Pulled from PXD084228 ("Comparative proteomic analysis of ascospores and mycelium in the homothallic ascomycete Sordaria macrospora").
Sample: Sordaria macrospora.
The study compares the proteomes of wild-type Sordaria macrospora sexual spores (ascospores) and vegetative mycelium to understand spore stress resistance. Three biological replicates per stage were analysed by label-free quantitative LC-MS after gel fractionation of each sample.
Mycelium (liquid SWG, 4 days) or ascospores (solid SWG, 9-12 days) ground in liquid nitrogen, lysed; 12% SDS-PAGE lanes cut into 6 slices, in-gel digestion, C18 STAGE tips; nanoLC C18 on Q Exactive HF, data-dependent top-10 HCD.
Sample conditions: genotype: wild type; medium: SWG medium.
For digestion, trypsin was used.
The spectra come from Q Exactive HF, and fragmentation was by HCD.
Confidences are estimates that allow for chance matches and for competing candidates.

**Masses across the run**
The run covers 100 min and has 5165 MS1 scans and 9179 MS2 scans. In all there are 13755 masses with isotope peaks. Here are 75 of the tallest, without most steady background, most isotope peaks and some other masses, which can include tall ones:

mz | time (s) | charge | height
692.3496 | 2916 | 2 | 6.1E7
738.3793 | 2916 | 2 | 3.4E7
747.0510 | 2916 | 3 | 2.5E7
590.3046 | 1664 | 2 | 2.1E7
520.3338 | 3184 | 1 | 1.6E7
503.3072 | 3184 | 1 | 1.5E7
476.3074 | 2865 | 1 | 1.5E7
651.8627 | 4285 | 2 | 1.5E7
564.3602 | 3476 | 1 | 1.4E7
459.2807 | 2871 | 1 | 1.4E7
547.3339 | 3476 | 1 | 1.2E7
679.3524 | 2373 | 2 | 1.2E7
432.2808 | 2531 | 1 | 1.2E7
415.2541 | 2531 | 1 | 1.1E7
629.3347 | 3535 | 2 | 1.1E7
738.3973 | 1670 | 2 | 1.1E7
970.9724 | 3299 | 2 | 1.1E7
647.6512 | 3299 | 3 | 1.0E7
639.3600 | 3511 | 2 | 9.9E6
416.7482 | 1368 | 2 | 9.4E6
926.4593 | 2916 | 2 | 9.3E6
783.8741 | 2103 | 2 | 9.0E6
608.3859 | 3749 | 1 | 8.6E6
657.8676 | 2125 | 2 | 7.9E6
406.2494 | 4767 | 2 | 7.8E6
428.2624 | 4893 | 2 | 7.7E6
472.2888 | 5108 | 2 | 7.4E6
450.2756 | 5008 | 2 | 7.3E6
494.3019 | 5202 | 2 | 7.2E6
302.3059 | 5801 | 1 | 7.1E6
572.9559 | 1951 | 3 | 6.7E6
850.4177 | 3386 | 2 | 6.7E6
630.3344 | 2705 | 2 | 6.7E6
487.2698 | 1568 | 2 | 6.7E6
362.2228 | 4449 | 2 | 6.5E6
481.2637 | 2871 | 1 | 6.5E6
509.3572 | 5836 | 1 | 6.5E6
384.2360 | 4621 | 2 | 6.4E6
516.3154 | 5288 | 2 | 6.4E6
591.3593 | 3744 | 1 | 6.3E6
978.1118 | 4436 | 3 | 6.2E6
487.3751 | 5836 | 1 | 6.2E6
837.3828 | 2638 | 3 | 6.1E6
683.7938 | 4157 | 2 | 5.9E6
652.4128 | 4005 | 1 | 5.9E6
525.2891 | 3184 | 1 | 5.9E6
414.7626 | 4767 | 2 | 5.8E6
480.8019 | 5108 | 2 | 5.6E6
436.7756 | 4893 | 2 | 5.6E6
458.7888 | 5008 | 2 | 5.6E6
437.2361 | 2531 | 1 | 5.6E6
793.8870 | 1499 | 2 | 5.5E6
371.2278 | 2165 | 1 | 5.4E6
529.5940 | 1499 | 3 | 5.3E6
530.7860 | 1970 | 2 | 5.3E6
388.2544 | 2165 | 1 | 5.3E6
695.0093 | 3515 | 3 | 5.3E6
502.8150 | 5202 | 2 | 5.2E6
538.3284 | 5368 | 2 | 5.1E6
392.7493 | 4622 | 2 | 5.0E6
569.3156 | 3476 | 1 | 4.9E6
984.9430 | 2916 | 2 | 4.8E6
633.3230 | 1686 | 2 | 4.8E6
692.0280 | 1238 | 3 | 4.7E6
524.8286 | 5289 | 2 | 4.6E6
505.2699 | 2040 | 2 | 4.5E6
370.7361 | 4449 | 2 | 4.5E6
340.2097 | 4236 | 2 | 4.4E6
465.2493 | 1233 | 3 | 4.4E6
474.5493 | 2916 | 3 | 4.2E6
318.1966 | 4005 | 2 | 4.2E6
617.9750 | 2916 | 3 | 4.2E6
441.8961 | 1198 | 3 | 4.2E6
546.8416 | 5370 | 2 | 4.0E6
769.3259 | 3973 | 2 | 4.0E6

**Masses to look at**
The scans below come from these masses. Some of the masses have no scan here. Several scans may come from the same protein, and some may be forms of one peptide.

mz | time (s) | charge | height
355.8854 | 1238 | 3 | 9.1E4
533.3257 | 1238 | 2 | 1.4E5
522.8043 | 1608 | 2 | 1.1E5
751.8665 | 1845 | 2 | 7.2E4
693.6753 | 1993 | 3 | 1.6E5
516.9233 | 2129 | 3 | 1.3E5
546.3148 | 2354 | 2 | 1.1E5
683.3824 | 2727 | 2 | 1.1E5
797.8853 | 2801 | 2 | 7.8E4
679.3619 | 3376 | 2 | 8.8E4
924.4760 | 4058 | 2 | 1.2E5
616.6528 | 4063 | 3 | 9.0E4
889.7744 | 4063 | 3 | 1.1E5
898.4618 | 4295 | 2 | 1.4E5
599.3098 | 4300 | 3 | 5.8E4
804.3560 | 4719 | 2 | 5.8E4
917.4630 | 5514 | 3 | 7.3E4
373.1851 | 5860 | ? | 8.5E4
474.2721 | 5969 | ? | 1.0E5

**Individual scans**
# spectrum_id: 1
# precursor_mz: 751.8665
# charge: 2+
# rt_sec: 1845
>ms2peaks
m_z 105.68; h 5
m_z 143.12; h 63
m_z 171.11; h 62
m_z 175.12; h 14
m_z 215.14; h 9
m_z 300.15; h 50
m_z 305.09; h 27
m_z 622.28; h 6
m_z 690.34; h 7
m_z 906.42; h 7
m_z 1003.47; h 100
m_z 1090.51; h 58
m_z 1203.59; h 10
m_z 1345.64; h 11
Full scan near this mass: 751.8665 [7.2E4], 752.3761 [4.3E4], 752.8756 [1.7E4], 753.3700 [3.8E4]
Putative peptide: AVELSPSEVESAER (good, 90%)
Protein: Uncharacterized protein (SMACR_08610, A0A8S8ZIB3)
Peak identities: 143.12 -> a2 | 171.11 -> b2 | 175.12 -> y1 | 300.15 -> b3 | 690.34 -> y6 | 906.42 -> y8 | 1003.47 -> y9 | 1090.51 -> y10 | 1203.59 -> y11

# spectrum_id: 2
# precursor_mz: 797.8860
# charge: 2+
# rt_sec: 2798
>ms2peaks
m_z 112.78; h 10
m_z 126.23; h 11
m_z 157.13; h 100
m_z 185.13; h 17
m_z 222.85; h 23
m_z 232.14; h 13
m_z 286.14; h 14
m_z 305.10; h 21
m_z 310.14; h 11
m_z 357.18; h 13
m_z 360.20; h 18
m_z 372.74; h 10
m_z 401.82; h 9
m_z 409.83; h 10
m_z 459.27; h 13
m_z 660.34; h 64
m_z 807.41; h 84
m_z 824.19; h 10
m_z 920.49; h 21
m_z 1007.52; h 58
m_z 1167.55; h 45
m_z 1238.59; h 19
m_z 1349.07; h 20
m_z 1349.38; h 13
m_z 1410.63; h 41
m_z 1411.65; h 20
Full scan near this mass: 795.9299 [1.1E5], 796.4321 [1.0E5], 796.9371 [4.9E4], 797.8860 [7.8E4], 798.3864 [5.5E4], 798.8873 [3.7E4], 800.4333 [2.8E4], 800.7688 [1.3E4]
Putative peptide: AIGDAC(+57.02)SLFSNVQGR (firm, 99%)
Protein: Uncharacterized protein (SMACR_08610, A0A8S8ZIB3)
Peak identities: 157.13 -> a2 | 185.13 -> b2 | 232.14 -> y2 | 286.14 -> internal IGD | 357.18 -> b4 | 360.20 -> y3 | 459.27 -> y4 | 660.34 -> y6 | 807.41 -> y7 | 920.49 -> y8 | 1007.52 -> y9 | 1167.55 -> y10 | 1238.59 -> y11 | 1410.63 -> y13

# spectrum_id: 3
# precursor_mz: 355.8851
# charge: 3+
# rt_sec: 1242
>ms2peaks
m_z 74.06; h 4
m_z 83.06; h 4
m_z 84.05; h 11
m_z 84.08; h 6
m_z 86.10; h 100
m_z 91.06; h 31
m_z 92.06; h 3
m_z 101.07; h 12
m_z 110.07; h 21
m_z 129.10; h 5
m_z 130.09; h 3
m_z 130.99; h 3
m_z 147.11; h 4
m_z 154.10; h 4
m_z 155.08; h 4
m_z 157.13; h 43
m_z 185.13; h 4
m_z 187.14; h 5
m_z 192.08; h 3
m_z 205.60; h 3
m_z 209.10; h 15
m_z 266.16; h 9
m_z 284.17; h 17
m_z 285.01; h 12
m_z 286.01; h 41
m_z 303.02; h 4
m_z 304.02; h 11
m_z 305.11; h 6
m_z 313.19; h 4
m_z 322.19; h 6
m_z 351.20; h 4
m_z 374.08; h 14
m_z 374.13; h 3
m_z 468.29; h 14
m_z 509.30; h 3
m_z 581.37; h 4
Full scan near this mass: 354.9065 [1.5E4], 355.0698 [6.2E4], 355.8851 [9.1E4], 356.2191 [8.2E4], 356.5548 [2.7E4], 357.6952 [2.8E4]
Putative peptide: ALQATILAHK (firm, 99%)
Protein: Uncharacterized protein (SMACR_08610, A0A8S8ZIB3)
Peak identities: 74.06 -> y1++ | 84.05 -> imm. Q-NH3 | 84.08 -> imm. K-NH3 | 86.10 -> imm. L/I | 101.07 -> imm. Q | 110.07 -> imm. H | 129.10 -> y1-H2O | 130.09 -> y1-NH3 | 147.11 -> y1 | 157.13 -> a2 | 185.13 -> b2 | 209.10 -> internal AH | 266.16 -> y2-H2O | 284.17 -> y2 | 313.19 -> b3 | 322.19 -> internal LAH | 468.29 -> y4 | 581.37 -> y5

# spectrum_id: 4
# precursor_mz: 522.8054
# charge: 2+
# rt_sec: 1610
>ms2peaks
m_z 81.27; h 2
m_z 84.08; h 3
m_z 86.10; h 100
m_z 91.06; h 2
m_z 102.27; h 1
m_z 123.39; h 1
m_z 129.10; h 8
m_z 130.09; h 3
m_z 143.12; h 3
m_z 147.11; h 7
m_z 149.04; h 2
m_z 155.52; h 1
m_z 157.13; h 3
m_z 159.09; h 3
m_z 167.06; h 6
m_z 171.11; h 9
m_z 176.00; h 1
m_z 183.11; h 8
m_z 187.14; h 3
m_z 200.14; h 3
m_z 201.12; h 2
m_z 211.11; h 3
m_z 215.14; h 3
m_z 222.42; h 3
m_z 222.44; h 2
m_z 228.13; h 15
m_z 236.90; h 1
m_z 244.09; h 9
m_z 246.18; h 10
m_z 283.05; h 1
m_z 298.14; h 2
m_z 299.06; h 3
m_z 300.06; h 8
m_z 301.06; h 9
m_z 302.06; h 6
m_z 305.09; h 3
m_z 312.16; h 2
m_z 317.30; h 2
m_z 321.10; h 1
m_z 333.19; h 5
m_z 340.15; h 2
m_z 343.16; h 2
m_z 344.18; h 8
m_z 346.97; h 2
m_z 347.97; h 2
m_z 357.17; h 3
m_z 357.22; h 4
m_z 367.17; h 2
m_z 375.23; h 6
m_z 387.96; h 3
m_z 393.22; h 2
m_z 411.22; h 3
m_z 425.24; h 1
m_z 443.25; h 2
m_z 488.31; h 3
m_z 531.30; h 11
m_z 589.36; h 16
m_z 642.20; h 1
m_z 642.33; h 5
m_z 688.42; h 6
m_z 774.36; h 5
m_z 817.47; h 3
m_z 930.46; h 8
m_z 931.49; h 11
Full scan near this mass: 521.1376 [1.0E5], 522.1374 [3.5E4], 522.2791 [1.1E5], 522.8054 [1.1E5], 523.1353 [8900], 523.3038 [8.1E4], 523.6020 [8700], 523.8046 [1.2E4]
Putative peptide: INEVTLEVK (good, 90%)
Protein: Uncharacterized protein (SMACR_08610, A0A8S8ZIB3)
Peak identities: 84.08 -> imm. K-NH3 | 86.10 -> imm. L/I | 129.10 -> y1-H2O | 130.09 -> y1-NH3 | 147.11 -> y1 | 183.11 -> internal VT-H2O | 187.14 -> internal TL-CO | 200.14 -> a2 | 201.12 -> internal VT | 211.11 -> b2-NH3 | 215.14 -> internal TL | 228.13 -> b2 | 244.09 -> internal NE | 246.18 -> y2 | 340.15 -> b3-NH3 | 343.16 -> internal NEV | 344.18 -> internal TLE | 357.17 -> b3 | 357.22 -> y3-H2O | 375.23 -> y3 | 443.25 -> internal EVTL | 488.31 -> y4 | 589.36 -> y5 | 688.42 -> y6 | 817.47 -> y7 | 931.49 -> y8

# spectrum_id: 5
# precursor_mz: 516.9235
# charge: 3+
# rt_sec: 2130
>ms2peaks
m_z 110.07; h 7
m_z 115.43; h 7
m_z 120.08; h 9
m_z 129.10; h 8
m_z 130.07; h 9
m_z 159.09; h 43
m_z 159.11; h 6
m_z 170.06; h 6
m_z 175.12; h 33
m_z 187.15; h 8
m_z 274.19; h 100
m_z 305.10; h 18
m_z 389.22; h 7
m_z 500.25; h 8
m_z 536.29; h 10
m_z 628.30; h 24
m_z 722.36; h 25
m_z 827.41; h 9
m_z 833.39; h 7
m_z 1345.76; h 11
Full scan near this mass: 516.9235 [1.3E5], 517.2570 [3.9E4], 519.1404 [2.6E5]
Putative peptide: not identified

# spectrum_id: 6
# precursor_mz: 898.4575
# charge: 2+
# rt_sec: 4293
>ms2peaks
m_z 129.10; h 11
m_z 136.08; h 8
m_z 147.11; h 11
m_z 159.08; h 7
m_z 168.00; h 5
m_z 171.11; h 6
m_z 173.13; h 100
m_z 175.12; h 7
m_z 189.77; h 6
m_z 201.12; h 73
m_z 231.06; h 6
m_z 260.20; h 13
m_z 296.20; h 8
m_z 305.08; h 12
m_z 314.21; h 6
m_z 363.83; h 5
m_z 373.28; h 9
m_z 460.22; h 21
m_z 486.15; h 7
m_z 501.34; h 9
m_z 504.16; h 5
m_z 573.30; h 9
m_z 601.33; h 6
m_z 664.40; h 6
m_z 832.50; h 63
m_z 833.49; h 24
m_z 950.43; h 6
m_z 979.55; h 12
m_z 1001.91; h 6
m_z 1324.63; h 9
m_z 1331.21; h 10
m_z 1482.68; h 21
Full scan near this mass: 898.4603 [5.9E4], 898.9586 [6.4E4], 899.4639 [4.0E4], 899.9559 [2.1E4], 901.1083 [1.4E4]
Putative peptide: SLLGTDDDFPAYQILK (firm, 99%)
Protein: Uncharacterized protein (SMACR_08610, A0A8S8ZIB3)
Peak identities: 129.10 -> y1-H2O | 136.08 -> imm. Y | 147.11 -> y1 | 159.08 -> internal GT | 171.11 -> internal LG | 173.13 -> a2 | 201.12 -> b2 | 231.06 -> internal DD | 260.20 -> y2 | 296.20 -> b3-H2O | 314.21 -> b3 | 373.28 -> y3 | 501.34 -> y4 | 573.30 -> internal PAYQI | 664.40 -> y5 | 832.50 -> y7 | 979.55 -> y8 | 1324.63 -> y11 | 1482.68 -> y13

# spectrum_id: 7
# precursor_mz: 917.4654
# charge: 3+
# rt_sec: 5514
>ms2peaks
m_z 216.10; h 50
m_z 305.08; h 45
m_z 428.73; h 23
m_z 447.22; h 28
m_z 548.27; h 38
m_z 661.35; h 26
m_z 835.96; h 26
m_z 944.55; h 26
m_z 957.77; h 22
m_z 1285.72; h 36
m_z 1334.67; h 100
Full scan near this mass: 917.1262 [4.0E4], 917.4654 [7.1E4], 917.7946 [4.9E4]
Putative peptide: SQSTDPDYSLAWLGQGVVALLTGNEK as its M+1 isotope (tentative, 60%)
Protein: Uncharacterized protein (SMACR_08610, A0A8S8ZIB3), if the peptide is right
Peak identities: 216.10 -> b2 | 447.22 -> y4 | 548.27 -> y5 | 661.35 -> y6 | 944.55 -> y9 | 1285.72 -> y13

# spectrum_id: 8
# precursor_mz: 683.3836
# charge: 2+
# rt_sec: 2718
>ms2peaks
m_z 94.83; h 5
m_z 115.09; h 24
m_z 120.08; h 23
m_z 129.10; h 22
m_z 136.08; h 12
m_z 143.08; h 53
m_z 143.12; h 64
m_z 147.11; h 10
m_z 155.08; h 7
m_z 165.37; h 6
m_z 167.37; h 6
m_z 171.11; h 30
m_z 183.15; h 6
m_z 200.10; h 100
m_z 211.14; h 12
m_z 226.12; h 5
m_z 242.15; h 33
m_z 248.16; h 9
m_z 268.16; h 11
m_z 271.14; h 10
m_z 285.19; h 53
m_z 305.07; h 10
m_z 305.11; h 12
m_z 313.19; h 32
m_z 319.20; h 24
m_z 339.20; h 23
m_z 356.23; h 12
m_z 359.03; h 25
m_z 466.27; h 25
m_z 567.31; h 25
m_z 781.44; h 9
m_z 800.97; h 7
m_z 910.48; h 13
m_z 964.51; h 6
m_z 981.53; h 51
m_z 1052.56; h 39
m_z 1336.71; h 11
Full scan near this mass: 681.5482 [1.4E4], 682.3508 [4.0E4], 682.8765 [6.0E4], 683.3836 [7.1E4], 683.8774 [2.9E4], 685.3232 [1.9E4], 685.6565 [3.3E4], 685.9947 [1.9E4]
Putative peptide: AAGLAAETLTFATK as its M+1 isotope (good, 90%)
Protein: Uncharacterized protein (SMACR_08610, A0A8S8ZIB3)
Peak identities: 115.09 -> a2 | 120.08 -> imm. F | 129.10 -> y1-H2O | 143.08 -> b2 | 143.12 -> internal GL-CO | 147.11 -> y1 | 171.11 -> internal GL | 200.10 -> b3 | 242.15 -> internal AGL | 248.16 -> y2 | 285.19 -> a4 | 313.19 -> b4 | 319.20 -> y3 | 466.27 -> y4 | 567.31 -> y5 | 781.44 -> y7 | 910.48 -> y8 | 964.51 -> y9-NH3 | 981.53 -> y9 | 1052.56 -> y10

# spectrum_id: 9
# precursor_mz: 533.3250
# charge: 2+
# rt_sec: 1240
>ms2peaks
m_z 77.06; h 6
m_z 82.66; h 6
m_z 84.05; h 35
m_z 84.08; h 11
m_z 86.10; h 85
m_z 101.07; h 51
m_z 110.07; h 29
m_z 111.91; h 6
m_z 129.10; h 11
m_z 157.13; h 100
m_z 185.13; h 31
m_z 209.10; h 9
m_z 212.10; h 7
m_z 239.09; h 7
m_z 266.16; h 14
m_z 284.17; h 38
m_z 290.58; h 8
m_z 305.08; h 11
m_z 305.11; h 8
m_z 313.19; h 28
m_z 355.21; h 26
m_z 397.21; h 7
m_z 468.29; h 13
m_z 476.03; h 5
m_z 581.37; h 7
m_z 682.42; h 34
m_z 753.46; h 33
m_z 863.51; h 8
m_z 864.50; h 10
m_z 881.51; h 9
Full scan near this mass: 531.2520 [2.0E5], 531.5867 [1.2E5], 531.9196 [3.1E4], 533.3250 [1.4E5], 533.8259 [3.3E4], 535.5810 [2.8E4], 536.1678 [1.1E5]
Same neutral mass as scan 3, in a different charge state and at about the same time. Shared peaks include that scan's b2, b3, y2 and y4.
Putative peptide: ALQATILAHK (firm, 99%)
Protein: Uncharacterized protein (SMACR_08610, A0A8S8ZIB3)
Peak identities: 84.05 -> imm. Q-NH3 | 84.08 -> imm. K-NH3 | 86.10 -> imm. L/I | 101.07 -> imm. Q | 110.07 -> imm. H | 129.10 -> y1-H2O | 157.13 -> a2 | 185.13 -> b2 | 209.10 -> internal AH | 266.16 -> y2-H2O | 284.17 -> y2 | 313.19 -> b3 | 355.21 -> y3 | 468.29 -> y4 | 682.42 -> y6 | 753.46 -> y7 | 863.51 -> y8-H2O | 864.50 -> y8-NH3 | 881.51 -> y8

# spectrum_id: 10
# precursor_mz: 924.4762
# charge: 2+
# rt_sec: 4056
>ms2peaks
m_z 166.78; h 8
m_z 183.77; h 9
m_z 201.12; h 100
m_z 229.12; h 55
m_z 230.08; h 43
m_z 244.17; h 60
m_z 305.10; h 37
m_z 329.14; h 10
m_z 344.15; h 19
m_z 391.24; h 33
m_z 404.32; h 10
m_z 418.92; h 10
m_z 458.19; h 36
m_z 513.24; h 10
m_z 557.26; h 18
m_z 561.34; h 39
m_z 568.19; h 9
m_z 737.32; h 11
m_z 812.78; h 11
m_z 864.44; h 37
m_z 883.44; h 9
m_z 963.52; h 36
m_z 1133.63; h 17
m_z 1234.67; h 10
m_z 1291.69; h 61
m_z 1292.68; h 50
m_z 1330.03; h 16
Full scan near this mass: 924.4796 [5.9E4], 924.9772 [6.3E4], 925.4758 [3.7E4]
Putative peptide: DIDNVGTGIVSTDGIFPK (firm, 99%)
Protein: Uncharacterized protein (SMACR_08610, A0A8S8ZIB3)
Peak identities: 201.12 -> a2 | 229.12 -> b2 | 230.08 -> internal DN | 244.17 -> y2 | 344.15 -> b3 | 391.24 -> y3 | 458.19 -> b4 | 557.26 -> b5 | 561.34 -> y5 | 864.44 -> y8 | 963.52 -> y9 | 1133.63 -> y11 | 1234.67 -> y12 | 1291.69 -> y13

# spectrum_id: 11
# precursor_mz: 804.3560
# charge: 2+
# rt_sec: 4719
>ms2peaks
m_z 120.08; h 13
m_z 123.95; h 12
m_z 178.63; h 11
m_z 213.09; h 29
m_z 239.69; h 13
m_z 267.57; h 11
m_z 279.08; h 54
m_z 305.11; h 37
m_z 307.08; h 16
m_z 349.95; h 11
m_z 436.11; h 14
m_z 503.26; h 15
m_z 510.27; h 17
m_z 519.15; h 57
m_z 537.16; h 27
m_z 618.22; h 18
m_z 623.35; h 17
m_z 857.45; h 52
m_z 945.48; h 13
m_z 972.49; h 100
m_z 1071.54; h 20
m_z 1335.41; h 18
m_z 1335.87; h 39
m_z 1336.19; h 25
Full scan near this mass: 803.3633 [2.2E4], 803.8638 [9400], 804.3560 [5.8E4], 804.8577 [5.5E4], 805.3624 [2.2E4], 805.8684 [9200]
Putative peptide: C(+39.99)YETVDSFITYAR (fair, 75%)
Protein: Uncharacterized protein (SMACR_08610, A0A8S8ZIB3), if the peptide is right
Peak identities: 120.08 -> imm. F | 279.08 -> a2 | 307.08 -> b2 | 436.11 -> b3 | 510.27 -> y4 | 519.15 -> b4-H2O | 537.16 -> b4 | 618.22 -> b5-H2O | 623.35 -> y5 | 857.45 -> y7 | 972.49 -> y8 | 1071.54 -> y9

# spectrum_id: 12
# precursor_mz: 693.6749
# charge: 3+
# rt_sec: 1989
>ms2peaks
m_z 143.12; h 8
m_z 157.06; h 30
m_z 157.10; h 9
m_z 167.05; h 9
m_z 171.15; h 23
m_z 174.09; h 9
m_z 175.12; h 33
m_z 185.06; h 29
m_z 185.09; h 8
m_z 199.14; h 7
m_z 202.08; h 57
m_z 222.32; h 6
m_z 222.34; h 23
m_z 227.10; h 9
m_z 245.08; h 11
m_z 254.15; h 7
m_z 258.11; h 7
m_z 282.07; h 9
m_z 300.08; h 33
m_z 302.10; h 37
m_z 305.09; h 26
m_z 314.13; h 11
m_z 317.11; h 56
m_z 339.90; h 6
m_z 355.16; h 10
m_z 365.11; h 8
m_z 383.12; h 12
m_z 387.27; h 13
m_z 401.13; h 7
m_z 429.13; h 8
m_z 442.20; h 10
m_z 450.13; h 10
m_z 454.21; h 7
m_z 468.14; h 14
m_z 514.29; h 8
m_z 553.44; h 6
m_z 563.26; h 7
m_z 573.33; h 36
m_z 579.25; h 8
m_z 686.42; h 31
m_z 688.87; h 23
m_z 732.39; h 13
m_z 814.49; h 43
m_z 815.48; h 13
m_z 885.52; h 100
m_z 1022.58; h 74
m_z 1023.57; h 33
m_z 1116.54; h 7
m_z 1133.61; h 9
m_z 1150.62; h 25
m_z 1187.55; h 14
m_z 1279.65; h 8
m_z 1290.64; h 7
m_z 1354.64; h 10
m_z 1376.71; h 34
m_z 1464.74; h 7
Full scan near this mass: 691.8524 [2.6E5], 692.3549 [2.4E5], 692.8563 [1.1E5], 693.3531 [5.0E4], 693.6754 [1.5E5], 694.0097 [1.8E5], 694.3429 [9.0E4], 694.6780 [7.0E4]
Putative peptide: SNDEGISPEQHAQLGEVLR (firm, 99%)
Protein: Uncharacterized protein (SMACR_08610, A0A8S8ZIB3)
Peak identities: 157.10 -> internal SP-CO | 174.09 -> a2 | 175.12 -> y1 | 185.06 -> b2-NH3 | 185.09 -> internal SP | 202.08 -> b2 | 227.10 -> internal PE | 245.08 -> internal DE | 300.08 -> b3-NH3 | 302.10 -> internal DEG | 314.13 -> internal SPE | 317.11 -> b3 | 355.16 -> internal PEQ | 387.27 -> y3 | 429.13 -> b4-NH3 | 442.20 -> internal SPEQ | 563.26 -> internal PEQHA | 573.33 -> y5 | 686.42 -> y6 | 688.87 -> y12++ | 732.39 -> y13++ | 814.49 -> y7 | 885.52 -> y8 | 1022.58 -> y9 | 1133.61 -> y10-NH3 | 1150.62 -> y10 | 1279.65 -> y11 | 1376.71 -> y12

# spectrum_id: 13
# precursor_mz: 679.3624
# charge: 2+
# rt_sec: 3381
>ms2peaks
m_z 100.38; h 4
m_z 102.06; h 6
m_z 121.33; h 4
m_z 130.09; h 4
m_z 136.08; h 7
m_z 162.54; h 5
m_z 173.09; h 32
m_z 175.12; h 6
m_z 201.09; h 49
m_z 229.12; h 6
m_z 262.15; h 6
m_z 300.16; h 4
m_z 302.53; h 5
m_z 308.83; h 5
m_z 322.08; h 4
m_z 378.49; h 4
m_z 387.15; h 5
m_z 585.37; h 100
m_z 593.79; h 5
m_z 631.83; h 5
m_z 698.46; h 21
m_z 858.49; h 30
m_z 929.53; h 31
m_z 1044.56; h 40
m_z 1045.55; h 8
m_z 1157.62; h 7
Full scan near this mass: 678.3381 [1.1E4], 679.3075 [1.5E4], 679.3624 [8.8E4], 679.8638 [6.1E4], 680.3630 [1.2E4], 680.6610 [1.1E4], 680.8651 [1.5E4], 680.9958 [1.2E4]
Putative peptide: AELDAC(+57.02)IPILSR (firm, 99%)
Protein: Uncharacterized protein (SMACR_08610, A0A8S8ZIB3)
Peak identities: 102.06 -> imm. E | 173.09 -> a2 | 175.12 -> y1 | 201.09 -> b2 | 229.12 -> internal LD | 262.15 -> y2 | 300.16 -> internal LDA | 585.37 -> y5 | 698.46 -> y6 | 858.49 -> y7 | 929.53 -> y8 | 1044.56 -> y9

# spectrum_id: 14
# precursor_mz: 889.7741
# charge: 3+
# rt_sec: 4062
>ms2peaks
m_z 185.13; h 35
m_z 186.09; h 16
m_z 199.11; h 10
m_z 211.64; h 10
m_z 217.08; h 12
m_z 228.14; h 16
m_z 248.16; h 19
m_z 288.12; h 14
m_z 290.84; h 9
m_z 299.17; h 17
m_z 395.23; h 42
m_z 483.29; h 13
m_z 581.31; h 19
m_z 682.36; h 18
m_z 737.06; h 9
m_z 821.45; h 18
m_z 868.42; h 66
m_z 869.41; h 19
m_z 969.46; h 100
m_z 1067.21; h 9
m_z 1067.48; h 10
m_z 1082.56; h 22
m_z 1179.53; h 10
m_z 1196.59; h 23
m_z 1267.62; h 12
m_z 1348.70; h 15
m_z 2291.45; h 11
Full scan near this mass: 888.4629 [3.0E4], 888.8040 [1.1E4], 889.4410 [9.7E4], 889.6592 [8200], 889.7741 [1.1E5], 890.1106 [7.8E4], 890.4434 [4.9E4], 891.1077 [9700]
Putative peptide: AILNAQNLEESSEANLTGETWFTK as its M+1 isotope (good, 85%)
Protein: Uncharacterized protein (SMACR_08610, A0A8S8ZIB3)
Peak identities: 185.13 -> b2 | 186.09 -> internal NA | 217.08 -> internal ES | 228.14 -> internal LN | 248.16 -> y2 | 288.12 -> internal SEA | 299.17 -> internal LNA | 395.23 -> y3 | 483.29 -> b5 | 581.31 -> y4 | 682.36 -> y5 | 821.45 -> b8-NH3 | 868.42 -> y7 | 969.46 -> y8 | 1082.56 -> y9 | 1196.59 -> y10 | 1267.62 -> y11

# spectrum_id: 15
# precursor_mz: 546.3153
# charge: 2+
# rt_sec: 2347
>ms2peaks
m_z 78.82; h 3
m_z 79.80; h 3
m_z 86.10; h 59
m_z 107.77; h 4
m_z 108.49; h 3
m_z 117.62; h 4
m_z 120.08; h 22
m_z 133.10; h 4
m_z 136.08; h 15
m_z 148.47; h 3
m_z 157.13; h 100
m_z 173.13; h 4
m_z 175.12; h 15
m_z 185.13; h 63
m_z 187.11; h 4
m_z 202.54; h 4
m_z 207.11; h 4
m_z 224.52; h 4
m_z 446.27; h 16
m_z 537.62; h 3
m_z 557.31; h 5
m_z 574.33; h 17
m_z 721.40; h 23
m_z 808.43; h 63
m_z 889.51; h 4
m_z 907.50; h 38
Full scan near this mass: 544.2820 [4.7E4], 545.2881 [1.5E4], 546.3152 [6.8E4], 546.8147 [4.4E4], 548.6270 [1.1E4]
Putative peptide: AIVSFQSALR (firm, 99%)
Protein: Uncharacterized protein (SMACR_08610, A0A8S8ZIB3)
Peak identities: 86.10 -> imm. L/I | 120.08 -> imm. F | 157.13 -> a2 | 175.12 -> y1 | 185.13 -> b2 | 187.11 -> internal VS | 446.27 -> y4 | 557.31 -> y5-NH3 | 574.33 -> y5 | 721.40 -> y6 | 808.43 -> y7 | 907.50 -> y8

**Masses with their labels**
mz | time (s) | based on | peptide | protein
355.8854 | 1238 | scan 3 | ALQATILAHK | Uncharacterized protein (A0A8S8ZIB3)
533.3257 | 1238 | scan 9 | ALQATILAHK | Uncharacterized protein (A0A8S8ZIB3)
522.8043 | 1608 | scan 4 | INEVTLEVK | Uncharacterized protein (A0A8S8ZIB3)
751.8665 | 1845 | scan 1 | AVELSPSEVESAER | Uncharacterized protein (A0A8S8ZIB3)
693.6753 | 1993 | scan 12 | SNDEGISPEQHAQLGEVLR | Uncharacterized protein (A0A8S8ZIB3)
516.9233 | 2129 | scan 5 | unassigned | -
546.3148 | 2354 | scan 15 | AIVSFQSALR | Uncharacterized protein (A0A8S8ZIB3)
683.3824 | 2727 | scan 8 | AAGLAAETLTFATK as its M+1 isotope | Uncharacterized protein (A0A8S8ZIB3)
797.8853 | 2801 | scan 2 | AIGDAC(+57.02)SLFSNVQGR | Uncharacterized protein (A0A8S8ZIB3)
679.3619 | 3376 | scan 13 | AELDAC(+57.02)IPILSR | Uncharacterized protein (A0A8S8ZIB3)
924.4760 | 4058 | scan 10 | DIDNVGTGIVSTDGIFPK | Uncharacterized protein (A0A8S8ZIB3)
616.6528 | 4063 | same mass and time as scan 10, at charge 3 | DIDNVGTGIVSTDGIFPK | Uncharacterized protein (A0A8S8ZIB3)
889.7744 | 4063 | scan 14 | AILNAQNLEESSEANLTGETWFTK as its M+1 isotope | Uncharacterized protein (A0A8S8ZIB3)
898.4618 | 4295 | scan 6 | SLLGTDDDFPAYQILK | Uncharacterized protein (A0A8S8ZIB3)
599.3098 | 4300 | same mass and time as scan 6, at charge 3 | SLLGTDDDFPAYQILK | Uncharacterized protein (A0A8S8ZIB3)
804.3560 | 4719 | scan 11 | C(+39.99)YETVDSFITYAR (uncertain) | Uncharacterized protein (A0A8S8ZIB3), if the peptide is right
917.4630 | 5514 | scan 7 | SQSTDPDYSLAWLGQGVVALLTGNEK as its M+1 isotope (uncertain) | Uncharacterized protein (A0A8S8ZIB3), if the peptide is right
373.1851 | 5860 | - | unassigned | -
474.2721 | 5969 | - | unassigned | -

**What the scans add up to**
- Scans 1, 2, 3, 4, 6, 8, 9, 10, 12, 13, 14 and 15: 11 peptides of Uncharacterized protein (SMACR_08610, A0A8S8ZIB3). These scans cover residues 191-199, 516-527, 604-617, 675-684, 712-735, 792-805, 819-833, 844-877, 888-897 and 1324-1342 of its 1460 residues. Scans 7 and 11 may belong here too.